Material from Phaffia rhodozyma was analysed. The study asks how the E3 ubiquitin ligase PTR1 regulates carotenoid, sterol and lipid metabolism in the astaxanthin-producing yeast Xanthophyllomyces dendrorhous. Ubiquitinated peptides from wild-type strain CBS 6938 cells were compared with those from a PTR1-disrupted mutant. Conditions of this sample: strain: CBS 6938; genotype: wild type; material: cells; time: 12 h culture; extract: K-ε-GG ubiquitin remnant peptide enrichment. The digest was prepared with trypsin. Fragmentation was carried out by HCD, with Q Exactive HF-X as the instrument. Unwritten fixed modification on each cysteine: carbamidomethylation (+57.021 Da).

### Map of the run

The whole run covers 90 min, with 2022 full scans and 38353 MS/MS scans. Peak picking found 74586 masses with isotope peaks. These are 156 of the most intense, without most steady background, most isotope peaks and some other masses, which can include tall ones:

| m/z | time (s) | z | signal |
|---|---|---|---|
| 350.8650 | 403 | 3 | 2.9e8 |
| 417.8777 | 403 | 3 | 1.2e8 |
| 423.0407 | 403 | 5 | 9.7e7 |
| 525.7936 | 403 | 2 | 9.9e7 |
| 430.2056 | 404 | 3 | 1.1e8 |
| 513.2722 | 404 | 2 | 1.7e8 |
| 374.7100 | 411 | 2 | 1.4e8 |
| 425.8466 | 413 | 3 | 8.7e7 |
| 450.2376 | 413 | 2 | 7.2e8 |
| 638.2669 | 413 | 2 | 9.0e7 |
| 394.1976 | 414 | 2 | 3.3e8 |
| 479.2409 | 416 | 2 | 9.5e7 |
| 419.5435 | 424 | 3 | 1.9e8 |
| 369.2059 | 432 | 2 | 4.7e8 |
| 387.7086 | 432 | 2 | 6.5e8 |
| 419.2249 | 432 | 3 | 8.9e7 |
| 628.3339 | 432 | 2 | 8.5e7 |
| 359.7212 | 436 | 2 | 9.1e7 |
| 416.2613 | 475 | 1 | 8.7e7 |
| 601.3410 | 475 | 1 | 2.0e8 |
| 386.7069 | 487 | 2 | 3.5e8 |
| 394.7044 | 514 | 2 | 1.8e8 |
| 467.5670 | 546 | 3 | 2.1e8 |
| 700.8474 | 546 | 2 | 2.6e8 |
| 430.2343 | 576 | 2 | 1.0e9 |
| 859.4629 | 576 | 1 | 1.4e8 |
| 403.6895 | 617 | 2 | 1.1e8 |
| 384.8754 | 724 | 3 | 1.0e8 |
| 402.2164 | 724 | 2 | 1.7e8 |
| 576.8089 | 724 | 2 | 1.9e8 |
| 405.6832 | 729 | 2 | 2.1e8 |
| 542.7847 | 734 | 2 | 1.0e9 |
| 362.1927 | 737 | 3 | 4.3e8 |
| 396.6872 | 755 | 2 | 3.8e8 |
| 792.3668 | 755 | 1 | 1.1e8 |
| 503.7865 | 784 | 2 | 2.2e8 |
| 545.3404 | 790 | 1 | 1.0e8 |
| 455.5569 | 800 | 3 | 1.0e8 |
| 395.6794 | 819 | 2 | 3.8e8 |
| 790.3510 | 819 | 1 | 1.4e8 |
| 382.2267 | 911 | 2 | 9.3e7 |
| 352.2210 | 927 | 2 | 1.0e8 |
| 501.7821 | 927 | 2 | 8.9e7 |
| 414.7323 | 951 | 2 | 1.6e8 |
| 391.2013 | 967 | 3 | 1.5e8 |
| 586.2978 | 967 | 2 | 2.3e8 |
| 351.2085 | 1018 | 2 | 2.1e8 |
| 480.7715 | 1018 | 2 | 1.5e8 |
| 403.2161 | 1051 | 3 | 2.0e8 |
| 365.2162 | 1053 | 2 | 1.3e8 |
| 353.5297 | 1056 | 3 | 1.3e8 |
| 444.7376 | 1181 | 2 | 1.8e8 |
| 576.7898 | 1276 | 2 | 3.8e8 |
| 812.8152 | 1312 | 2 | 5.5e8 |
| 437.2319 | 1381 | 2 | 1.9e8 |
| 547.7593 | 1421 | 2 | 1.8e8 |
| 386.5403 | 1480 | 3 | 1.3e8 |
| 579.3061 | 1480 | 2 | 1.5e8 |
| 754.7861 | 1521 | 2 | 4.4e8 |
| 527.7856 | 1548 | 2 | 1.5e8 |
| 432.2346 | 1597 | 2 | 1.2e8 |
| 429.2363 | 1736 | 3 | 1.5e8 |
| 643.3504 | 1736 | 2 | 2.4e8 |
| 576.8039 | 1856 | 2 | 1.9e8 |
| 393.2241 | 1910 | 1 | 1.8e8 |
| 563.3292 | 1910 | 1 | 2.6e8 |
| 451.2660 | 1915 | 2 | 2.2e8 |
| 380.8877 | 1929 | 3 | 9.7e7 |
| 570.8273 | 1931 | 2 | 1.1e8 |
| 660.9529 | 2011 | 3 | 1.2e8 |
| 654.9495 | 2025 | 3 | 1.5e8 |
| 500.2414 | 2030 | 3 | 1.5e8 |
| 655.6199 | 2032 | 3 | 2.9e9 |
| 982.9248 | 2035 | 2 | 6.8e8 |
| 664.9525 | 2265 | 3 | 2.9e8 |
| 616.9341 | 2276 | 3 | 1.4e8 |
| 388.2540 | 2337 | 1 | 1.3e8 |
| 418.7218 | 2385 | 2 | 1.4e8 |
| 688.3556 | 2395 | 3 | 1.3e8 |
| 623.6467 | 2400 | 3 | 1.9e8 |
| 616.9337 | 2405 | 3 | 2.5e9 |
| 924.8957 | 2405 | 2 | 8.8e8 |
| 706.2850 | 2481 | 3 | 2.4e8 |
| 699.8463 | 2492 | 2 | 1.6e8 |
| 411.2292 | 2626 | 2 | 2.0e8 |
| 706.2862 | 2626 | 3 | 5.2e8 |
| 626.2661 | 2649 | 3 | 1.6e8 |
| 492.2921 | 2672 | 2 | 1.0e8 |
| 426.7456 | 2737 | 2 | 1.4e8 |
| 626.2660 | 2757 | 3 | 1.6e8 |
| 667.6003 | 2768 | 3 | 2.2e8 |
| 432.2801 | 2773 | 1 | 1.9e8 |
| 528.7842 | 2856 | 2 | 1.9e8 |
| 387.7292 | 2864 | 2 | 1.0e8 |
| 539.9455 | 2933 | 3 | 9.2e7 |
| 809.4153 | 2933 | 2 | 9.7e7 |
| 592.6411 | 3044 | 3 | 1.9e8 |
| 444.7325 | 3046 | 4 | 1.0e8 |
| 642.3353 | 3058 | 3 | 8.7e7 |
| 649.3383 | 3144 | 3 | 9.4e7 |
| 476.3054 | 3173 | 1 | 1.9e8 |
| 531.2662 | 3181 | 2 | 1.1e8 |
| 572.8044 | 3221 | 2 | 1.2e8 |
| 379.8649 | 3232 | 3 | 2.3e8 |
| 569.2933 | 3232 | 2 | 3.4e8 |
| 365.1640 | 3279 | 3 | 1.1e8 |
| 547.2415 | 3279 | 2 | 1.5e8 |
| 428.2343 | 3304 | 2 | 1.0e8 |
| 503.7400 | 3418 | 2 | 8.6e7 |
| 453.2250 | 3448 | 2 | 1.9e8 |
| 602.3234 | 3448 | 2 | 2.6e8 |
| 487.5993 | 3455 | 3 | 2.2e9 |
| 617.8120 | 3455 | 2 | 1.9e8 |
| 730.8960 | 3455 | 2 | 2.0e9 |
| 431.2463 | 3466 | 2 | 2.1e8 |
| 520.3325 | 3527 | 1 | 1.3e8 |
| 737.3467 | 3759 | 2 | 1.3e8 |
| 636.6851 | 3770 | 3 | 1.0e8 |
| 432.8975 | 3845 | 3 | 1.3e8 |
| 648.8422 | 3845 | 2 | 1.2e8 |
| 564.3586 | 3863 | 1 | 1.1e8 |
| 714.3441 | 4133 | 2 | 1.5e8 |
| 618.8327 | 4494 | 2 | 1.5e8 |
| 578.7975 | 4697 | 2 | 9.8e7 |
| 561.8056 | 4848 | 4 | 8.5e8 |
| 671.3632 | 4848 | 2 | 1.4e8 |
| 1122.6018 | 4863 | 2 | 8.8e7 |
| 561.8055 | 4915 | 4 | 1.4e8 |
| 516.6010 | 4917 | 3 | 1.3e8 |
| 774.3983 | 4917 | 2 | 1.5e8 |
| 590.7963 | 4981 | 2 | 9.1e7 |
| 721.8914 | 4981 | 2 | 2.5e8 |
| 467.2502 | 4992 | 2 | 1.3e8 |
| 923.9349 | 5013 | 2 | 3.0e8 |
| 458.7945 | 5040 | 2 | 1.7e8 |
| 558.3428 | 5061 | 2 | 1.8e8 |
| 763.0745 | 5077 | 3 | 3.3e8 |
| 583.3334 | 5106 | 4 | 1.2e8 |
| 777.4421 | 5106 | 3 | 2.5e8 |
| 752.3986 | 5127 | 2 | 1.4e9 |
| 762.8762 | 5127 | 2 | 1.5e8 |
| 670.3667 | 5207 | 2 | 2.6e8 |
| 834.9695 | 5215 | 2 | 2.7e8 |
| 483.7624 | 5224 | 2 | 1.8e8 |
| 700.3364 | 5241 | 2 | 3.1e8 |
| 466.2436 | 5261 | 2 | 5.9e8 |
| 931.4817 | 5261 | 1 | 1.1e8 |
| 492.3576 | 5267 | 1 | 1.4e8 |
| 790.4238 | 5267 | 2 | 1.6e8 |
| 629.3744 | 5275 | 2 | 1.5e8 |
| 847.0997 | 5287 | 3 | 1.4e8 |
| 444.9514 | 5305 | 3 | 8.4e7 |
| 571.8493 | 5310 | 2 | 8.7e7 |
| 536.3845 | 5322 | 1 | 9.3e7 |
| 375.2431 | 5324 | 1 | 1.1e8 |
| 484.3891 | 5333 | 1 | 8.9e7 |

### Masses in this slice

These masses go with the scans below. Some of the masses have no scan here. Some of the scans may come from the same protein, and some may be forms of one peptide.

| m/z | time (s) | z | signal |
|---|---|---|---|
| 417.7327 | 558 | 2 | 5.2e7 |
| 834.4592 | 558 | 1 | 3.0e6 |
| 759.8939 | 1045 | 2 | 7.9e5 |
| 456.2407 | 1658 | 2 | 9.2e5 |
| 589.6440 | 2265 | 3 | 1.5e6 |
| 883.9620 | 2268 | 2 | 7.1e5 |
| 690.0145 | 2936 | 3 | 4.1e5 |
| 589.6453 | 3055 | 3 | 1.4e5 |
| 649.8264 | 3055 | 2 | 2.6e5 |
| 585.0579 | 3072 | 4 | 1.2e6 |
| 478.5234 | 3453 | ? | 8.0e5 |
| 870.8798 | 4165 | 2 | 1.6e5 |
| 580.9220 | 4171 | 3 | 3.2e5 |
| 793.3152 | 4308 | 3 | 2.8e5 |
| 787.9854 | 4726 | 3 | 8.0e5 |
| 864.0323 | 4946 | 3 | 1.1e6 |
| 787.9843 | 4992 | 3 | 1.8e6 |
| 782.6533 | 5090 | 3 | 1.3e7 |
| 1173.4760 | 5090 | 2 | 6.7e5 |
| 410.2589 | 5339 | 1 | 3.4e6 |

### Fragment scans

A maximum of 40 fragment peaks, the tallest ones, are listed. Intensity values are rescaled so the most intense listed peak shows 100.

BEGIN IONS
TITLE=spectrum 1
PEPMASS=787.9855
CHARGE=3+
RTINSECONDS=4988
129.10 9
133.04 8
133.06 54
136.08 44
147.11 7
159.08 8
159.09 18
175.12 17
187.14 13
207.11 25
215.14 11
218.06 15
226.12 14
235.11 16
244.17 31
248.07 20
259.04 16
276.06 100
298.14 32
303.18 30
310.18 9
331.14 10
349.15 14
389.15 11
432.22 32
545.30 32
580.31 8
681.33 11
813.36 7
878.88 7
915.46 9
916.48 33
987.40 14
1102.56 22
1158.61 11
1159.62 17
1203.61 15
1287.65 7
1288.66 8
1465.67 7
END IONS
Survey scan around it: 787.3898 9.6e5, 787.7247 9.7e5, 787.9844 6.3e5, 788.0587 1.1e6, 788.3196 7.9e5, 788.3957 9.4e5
First choice: DCLGCMCDM(ox)TWEK(gg)LEQR, probability 95%
Assigned peaks:
ion	m/z
imm C(cam)	133.04
imm W	159.09
y(1)	175.12
internal-GC	218.06
a(2)	248.07
b(2)	276.06
y(2)	303.18
internal-CLG	331.14
b(3)	389.15
y(3)	432.22
y(4)	545.30
y(11)++	813.36
y(12)++	878.88
y(6)	916.48
y(14)++	987.40
y(7)	1102.56
y(8)	1203.61
y(10)	1465.67

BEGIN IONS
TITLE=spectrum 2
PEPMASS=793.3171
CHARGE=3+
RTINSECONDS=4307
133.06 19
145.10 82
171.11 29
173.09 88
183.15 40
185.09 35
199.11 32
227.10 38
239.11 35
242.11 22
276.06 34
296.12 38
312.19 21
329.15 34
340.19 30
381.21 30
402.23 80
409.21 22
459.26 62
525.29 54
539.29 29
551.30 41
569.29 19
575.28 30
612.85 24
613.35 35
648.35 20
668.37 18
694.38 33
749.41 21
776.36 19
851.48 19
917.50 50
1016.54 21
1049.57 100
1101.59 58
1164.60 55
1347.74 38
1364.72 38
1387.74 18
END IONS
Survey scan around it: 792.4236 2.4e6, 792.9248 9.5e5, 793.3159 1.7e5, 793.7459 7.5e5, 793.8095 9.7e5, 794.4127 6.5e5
First choice: DCLGCM(ox)CDM(ox)TWEK(gg)LEQR, probability 60%
Assigned peaks:
ion	m/z
b(2)	276.06
Probable co-eluting peptide: TASSPEITGAVSIDPTAQIHPSAK (3+), giving b(2) 173.09, y(4) 402.23, y(5) 539.29, y(8) 851.48, y(10) 1049.57, y(11) 1164.60, y(13) 1364.72

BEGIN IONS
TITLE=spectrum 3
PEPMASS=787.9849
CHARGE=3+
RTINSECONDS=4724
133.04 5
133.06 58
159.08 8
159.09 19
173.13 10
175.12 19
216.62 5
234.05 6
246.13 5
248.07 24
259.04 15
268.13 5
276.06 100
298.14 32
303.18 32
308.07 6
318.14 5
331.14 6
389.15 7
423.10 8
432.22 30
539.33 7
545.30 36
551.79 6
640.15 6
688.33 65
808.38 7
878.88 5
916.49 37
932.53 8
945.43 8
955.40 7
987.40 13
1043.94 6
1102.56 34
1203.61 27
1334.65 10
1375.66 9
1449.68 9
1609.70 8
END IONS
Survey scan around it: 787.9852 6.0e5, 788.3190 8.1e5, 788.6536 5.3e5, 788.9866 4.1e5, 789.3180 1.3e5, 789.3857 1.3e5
The same precursor as scan 1, but 4 min earlier. A modification may sit on another residue here, which would move the fragments between the two sites. The peaks in common include scan 1's y(2), y(3), y(4), y(6), y(7), y(8), y(12)++ and y(14)++.
First choice: DCLGCM(ox)CDMTWEK(gg)LEQR, probability 99%
Assigned peaks:
ion	m/z
imm C(cam)	133.04
imm W	159.09
y(1)	175.12
a(2)	248.07
b(2)	276.06
y(2)	303.18
internal-CM(ox)	308.07
internal-CLG	331.14
b(3)	389.15
internal-M(ox)CD	423.10
y(3)	432.22
y(4)	545.30
y(7)++	551.79
y(12)++	878.88
y(6)	916.49
y(14)-CH4SO++	955.40
y(14)++	987.40
y(15)++	1043.94
y(7)	1102.56
y(8)	1203.61
y(9)	1334.65
y(10)	1449.68
y(11)	1609.70

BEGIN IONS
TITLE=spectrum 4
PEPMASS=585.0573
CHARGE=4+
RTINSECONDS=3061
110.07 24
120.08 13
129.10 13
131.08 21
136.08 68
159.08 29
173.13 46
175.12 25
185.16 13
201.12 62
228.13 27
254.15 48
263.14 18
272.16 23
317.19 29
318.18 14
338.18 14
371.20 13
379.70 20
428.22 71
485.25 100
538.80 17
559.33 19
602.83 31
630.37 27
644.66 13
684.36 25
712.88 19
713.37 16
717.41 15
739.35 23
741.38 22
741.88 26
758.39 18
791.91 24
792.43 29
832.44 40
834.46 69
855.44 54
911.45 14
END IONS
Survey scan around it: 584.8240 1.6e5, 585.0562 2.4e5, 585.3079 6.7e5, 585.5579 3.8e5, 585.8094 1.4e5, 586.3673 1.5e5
First choice: ASIVQQGATGGYGAK(gg)GFAK(gg)AAR, probability 80%
Assigned peaks:
ion	m/z
imm F	120.08
a(2)	131.08
imm Y	136.08
b(2)	159.08
internal-SI-CO	173.13
y(1)	175.12
internal-SI	201.12
internal-VQ	228.13
b(3)-H2O	254.15
b(3)	272.16
y(3)	317.19
internal-GAK(gg)	371.20
internal-GAK(gg)G	428.22
y(8)++	538.80
y(4)	559.33
y(10)++	602.83
y(5)	630.37
b(7)	684.36
y(12)++	712.88
y(13)++	741.38
y(13)++ isotope	741.88
y(14)++	791.91
y(7)	834.46
y(17)-NH3++	911.45

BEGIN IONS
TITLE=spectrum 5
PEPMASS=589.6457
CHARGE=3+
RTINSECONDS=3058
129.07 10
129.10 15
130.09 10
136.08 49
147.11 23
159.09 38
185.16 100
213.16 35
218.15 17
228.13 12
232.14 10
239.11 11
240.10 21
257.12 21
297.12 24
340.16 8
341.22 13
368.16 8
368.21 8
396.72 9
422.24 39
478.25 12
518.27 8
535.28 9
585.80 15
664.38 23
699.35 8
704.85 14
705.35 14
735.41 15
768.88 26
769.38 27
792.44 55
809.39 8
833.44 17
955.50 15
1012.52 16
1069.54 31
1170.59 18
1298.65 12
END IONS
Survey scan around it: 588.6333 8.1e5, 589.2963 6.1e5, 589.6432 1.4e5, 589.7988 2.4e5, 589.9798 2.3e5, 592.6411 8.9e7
First choice: IVQQGATGGYGAK(gg)GFAK, probability 99%
Assigned peaks:
ion	m/z
internal-GA	129.07
y(1)-H2O	129.10
y(1)-NH3	130.09
imm Y	136.08
y(1)	147.11
a(2)	185.16
b(2)	213.16
y(2)	218.15
internal-VQ	228.13
internal-QQ	257.12
b(3)	341.22
y(6)++	368.21
y(7)++	396.72
y(4)	422.24
y(8)++	478.25
internal-AK(gg)GF	518.27
y(10)++	535.28
y(11)++	585.80
y(5)	664.38
y(14)-H2O++	704.85
y(14)-NH3++	705.35
y(6)	735.41
y(15)-H2O++	768.88
y(15)-H2O++ isotope	769.38
y(7)	792.44
y(8)	955.50
y(9)	1012.52
y(10)	1069.54
y(11)	1170.59
y(13)	1298.65

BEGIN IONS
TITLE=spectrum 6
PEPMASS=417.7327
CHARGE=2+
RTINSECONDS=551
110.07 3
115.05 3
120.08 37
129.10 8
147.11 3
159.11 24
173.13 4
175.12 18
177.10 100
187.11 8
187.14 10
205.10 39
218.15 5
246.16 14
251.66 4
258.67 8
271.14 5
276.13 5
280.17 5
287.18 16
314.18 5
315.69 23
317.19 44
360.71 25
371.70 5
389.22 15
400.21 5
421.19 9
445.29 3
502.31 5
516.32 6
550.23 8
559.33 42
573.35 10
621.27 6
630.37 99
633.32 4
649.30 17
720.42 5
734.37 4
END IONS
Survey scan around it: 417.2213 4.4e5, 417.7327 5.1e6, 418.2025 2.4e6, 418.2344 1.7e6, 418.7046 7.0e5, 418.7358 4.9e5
First choice: GFAK(gg)AAR, probability 99%
Assigned peaks:
ion	m/z
imm F	120.08
y(1)	175.12
a(2)	177.10
b(2)	205.10
y(2)	246.16
b(3)	276.13
y(4)++	280.17
internal-AK(gg)	314.18
y(5)++	315.69
y(3)	317.19
y(6)++	389.22
y(4)	559.33
y(5)	630.37

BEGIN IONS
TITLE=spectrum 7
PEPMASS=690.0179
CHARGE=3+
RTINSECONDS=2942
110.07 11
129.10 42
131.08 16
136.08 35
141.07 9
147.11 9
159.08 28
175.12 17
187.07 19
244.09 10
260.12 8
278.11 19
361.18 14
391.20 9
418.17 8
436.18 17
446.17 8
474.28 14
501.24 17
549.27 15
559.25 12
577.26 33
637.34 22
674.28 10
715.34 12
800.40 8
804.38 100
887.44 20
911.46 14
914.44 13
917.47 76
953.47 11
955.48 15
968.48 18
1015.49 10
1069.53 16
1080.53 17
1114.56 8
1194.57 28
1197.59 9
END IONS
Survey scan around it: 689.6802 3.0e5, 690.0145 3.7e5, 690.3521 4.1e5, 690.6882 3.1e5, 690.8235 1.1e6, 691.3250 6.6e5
First choice: SATASADHIVVQSYYGK(gg)R selected as M+1, probability 99%
Assigned peaks:
ion	m/z
imm H	110.07
a(2)	131.08
imm Y	136.08
b(2)-H2O	141.07
b(2)	159.08
y(1)	175.12
b(3)	260.12
y(3)	474.28
y(4)	637.34
y(5)	800.40
y(6)	887.44
b(10)	953.47
y(7)	1015.49
y(8)	1114.56

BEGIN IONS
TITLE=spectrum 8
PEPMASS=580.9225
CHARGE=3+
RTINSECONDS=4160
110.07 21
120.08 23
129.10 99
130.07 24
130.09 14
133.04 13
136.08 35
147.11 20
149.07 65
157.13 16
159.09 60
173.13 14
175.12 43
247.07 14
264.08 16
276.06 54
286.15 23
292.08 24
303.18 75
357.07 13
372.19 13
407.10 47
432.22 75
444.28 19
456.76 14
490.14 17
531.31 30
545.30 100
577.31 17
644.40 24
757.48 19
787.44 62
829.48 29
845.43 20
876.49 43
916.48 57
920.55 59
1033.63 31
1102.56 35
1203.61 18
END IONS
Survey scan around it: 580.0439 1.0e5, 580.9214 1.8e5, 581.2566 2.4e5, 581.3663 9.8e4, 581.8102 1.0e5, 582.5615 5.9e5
Relative to scan 3, the neutral mass is about 621.19 Da lighter. The peaks in common include scan 3's y(1), y(2), y(3), y(4), y(6), y(7) and y(8).
First choice: MCDMTWEK(gg)LEQR, probability 99%
Assigned peaks:
ion	m/z
imm C(cam)	133.04
imm W	159.09
y(1)	175.12
internal-DM	247.07
a(2)	264.08
internal-CD	276.06
y(2)-NH3	286.15
b(2)	292.08
y(2)	303.18
internal-EK(gg)	372.19
b(3)	407.10
y(3)	432.22
y(4)	545.30
y(5)	787.44
y(6)	916.48
y(7)	1102.56
y(8)	1203.61

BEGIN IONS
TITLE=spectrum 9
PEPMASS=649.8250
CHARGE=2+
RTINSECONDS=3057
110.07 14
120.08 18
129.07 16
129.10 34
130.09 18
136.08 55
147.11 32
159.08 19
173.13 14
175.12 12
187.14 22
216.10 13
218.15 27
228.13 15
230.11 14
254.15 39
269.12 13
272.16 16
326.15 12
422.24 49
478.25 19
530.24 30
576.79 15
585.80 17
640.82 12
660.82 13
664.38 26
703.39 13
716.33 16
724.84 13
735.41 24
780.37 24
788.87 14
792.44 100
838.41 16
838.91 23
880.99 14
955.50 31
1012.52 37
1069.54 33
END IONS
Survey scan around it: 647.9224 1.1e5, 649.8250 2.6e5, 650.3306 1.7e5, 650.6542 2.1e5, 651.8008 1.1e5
Compared with scan 5, the neutral mass is about 468.28 Da lighter. The two peak together, so the shorter may have broken off the longer in the ion source. Recurring here: that scan's y(5), y(6), y(7), y(8), y(8)++, y(9), y(10) and y(11)++.
First choice: GATGGYGAK(gg)GFAK, probability 90%
Assigned peaks:
ion	m/z
imm F	120.08
b(2)	129.07
y(1)-H2O	129.10
y(1)-NH3	130.09
imm Y	136.08
y(1)	147.11
internal-TG	159.08
internal-TGG	216.10
y(2)	218.15
b(3)	230.11
b(4)-H2O	269.12
b(5)-H2O	326.15
y(4)	422.24
y(8)++	478.25
y(11)-H2O++	576.79
y(11)++	585.80
prec-H2O++	640.82
y(5)	664.38
y(6)	735.41
y(7)	792.44
y(8)	955.50
y(9)	1012.52
y(10)	1069.54

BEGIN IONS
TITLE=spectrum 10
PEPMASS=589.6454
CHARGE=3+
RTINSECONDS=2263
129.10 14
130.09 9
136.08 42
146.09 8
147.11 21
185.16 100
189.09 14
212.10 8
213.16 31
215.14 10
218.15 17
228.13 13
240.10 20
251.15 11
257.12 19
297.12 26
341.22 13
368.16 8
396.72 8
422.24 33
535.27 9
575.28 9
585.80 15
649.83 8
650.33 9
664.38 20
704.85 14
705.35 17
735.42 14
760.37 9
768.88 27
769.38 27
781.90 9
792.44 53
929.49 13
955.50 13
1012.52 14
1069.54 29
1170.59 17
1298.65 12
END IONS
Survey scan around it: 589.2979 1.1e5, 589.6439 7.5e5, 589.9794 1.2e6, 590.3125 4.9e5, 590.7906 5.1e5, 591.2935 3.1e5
The same precursor as scan 5, but 13 min earlier. Recurring here: scan 5's y(7)++, y(8), y(9), y(10), y(10)++, y(11), y(11)++ and y(13).
First choice: IVQQGATGGYGAK(gg)GFAK, probability 99%
Assigned peaks:
ion	m/z
y(1)-H2O	129.10
y(1)-NH3	130.09
imm Y	136.08
y(1)	147.11
a(2)	185.16
b(2)	213.16
y(2)	218.15
internal-VQ	228.13
internal-QQ	257.12
b(3)	341.22
y(7)++	396.72
y(4)	422.24
y(10)++	535.27
y(11)++	585.80
y(13)++	649.83
y(13)++ isotope	650.33
y(5)	664.38
y(14)-H2O++	704.85
y(14)-H2O++ isotope	705.35
y(6)	735.42
y(15)-H2O++	768.88
y(15)-NH3++	769.38
y(7)	792.44
y(8)	955.50
y(9)	1012.52
y(10)	1069.54
y(11)	1170.59
y(13)	1298.65

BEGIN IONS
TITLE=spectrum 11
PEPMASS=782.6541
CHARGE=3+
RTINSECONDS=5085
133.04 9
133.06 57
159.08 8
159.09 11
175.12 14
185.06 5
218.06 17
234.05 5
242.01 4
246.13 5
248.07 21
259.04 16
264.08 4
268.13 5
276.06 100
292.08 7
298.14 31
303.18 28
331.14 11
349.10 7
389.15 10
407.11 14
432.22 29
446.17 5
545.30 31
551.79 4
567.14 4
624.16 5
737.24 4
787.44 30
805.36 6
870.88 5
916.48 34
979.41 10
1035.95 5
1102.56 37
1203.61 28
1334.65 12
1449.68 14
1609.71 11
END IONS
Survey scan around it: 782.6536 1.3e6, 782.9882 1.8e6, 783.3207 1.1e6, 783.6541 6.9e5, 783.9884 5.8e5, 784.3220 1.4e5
Relative to scan 3, this peptide measures about 15.99 Da lighter. Recurring here: scan 3's y(4), y(6), y(7), y(7)++, y(8), y(9), y(10) and y(11). Moved by the same mass, divided by the ion's charge: that scan's y(12)++ to 870.88, y(14)++ to 979.41, y(15)++ to 1035.95.
First choice: DCLGCMCDMTWEK(gg)LEQR, probability 99%
Assigned peaks:
ion	m/z
imm C(cam)	133.04
imm W	159.09
y(1)	175.12
internal-GC	218.06
a(2)	248.07
internal-CM-CO	264.08
b(2)	276.06
internal-CM	292.08
y(2)	303.18
internal-CLG	331.14
internal-GCM	349.10
b(3)	389.15
internal-MCD	407.11
y(3)	432.22
b(4)	446.17
y(4)	545.30
y(7)++	551.79
internal-CMCD	567.14
b(6)	737.24
y(5)	787.44
y(11)++	805.36
y(12)++	870.88
y(6)	916.48
y(14)++	979.41
y(15)++	1035.95
y(7)	1102.56
y(8)	1203.61
y(9)	1334.65
y(10)	1449.68
y(11)	1609.71

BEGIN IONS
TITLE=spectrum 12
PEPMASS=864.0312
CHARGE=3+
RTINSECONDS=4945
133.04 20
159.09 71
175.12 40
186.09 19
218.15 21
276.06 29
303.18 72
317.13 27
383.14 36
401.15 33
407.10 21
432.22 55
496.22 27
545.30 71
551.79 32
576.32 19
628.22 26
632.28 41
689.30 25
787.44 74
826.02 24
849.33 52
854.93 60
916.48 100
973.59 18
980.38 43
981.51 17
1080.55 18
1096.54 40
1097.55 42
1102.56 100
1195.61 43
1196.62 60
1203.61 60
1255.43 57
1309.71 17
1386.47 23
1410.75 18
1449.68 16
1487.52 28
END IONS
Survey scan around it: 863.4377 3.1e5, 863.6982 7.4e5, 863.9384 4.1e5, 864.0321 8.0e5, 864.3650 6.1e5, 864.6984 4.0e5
First choice: SRDCLGCMCDMTWEK(gg)LEQR selected as M+1, probability 99%
Assigned peaks:
ion	m/z
imm C(cam)	133.04
imm W	159.09
y(1)	175.12
internal-DC	276.06
y(2)	303.18
internal-MCD	407.10
y(3)	432.22
y(4)	545.30
y(7)++	551.79
b(10)++	628.22
b(5)	632.28
b(6)	689.30
y(5)	787.44
b(7)	849.33
y(6)	916.48
b(8)	980.38
y(7)	1102.56
y(8)	1203.61
b(10)	1255.43
b(11)	1386.47
y(10)	1449.68
b(12)	1487.52

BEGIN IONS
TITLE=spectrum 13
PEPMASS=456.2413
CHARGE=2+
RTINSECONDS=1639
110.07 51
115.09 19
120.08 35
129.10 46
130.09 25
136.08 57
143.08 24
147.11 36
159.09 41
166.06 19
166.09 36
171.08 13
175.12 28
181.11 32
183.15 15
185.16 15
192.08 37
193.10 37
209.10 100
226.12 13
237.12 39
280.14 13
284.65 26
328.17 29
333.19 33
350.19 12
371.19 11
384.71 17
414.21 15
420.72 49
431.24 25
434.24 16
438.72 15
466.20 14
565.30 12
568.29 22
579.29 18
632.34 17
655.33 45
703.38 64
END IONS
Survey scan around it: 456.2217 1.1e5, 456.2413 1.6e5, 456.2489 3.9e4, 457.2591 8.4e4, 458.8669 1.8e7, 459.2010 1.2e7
First choice: AHAGELWK, probability 99%
Assigned peaks:
ion	m/z
imm H	110.07
y(1)-H2O	129.10
y(1)-NH3	130.09
y(1)	147.11
imm W	159.09
a(2)	181.11
b(2)	209.10
b(3)	280.14
y(2)	333.19
internal-AGEL	371.19
y(7)++	420.72
b(5)	466.20
b(6)	579.29
y(5)	632.34
y(6)	703.38

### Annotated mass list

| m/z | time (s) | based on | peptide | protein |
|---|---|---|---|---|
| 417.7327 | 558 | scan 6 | GFAK(gg)AAR | Uncharacterized protein (A0A0F7SML0) |
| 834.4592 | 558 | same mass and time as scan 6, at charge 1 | GFAK(gg)AAR | Uncharacterized protein (A0A0F7SML0) |
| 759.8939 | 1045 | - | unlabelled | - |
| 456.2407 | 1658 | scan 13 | AHAGELWK | Uncharacterized protein (A0A0F7SML0) |
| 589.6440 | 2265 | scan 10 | IVQQGATGGYGAK(gg)GFAK | Uncharacterized protein (A0A0F7SML0) |
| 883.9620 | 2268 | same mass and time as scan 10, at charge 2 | IVQQGATGGYGAK(gg)GFAK | Uncharacterized protein (A0A0F7SML0) |
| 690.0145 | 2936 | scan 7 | SATASADHIVVQSYYGK(gg)R selected as M+1 | Uncharacterized protein (A0A0F7SML0) |
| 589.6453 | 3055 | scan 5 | IVQQGATGGYGAK(gg)GFAK | Uncharacterized protein (A0A0F7SML0) |
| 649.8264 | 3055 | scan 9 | GATGGYGAK(gg)GFAK | Uncharacterized protein (A0A0F7SML0) |
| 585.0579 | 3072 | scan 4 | ASIVQQGATGGYGAK(gg)GFAK(gg)AAR (uncertain) | Uncharacterized protein (A0A0F7SML0), if the peptide is right |
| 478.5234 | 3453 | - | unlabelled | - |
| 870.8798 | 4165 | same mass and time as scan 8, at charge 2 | MCDMTWEK(gg)LEQR | Uncharacterized protein (A0A0F7SML0) |
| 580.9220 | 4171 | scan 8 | MCDMTWEK(gg)LEQR | Uncharacterized protein (A0A0F7SML0) |
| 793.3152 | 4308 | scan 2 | DCLGCM(ox)CDM(ox)TWEK(gg)LEQR (uncertain) | Uncharacterized protein (A0A0F7SML0), if the peptide is right |
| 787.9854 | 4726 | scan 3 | DCLGCM(ox)CDMTWEK(gg)LEQR | Uncharacterized protein (A0A0F7SML0) |
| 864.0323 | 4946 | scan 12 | SRDCLGCMCDMTWEK(gg)LEQR selected as M+1 | Uncharacterized protein (A0A0F7SML0) |
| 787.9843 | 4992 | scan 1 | DCLGCMCDM(ox)TWEK(gg)LEQR | Uncharacterized protein (A0A0F7SML0) |
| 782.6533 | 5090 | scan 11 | DCLGCMCDMTWEK(gg)LEQR | Uncharacterized protein (A0A0F7SML0) |
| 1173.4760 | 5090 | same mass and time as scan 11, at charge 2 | DCLGCMCDMTWEK(gg)LEQR | Uncharacterized protein (A0A0F7SML0) |
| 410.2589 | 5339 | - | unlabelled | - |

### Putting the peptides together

- Scans 1, 3, 5, 6, 7, 8, 9, 10, 11, 12 and 13: 8 peptides of Uncharacterized protein (A0A0F7SML0, Phaffia rhodozyma). These scans cover residues 327-346, 357-364, 454-472 and 603-620 of its 737 residues. Scans 2 and 4 may belong here too.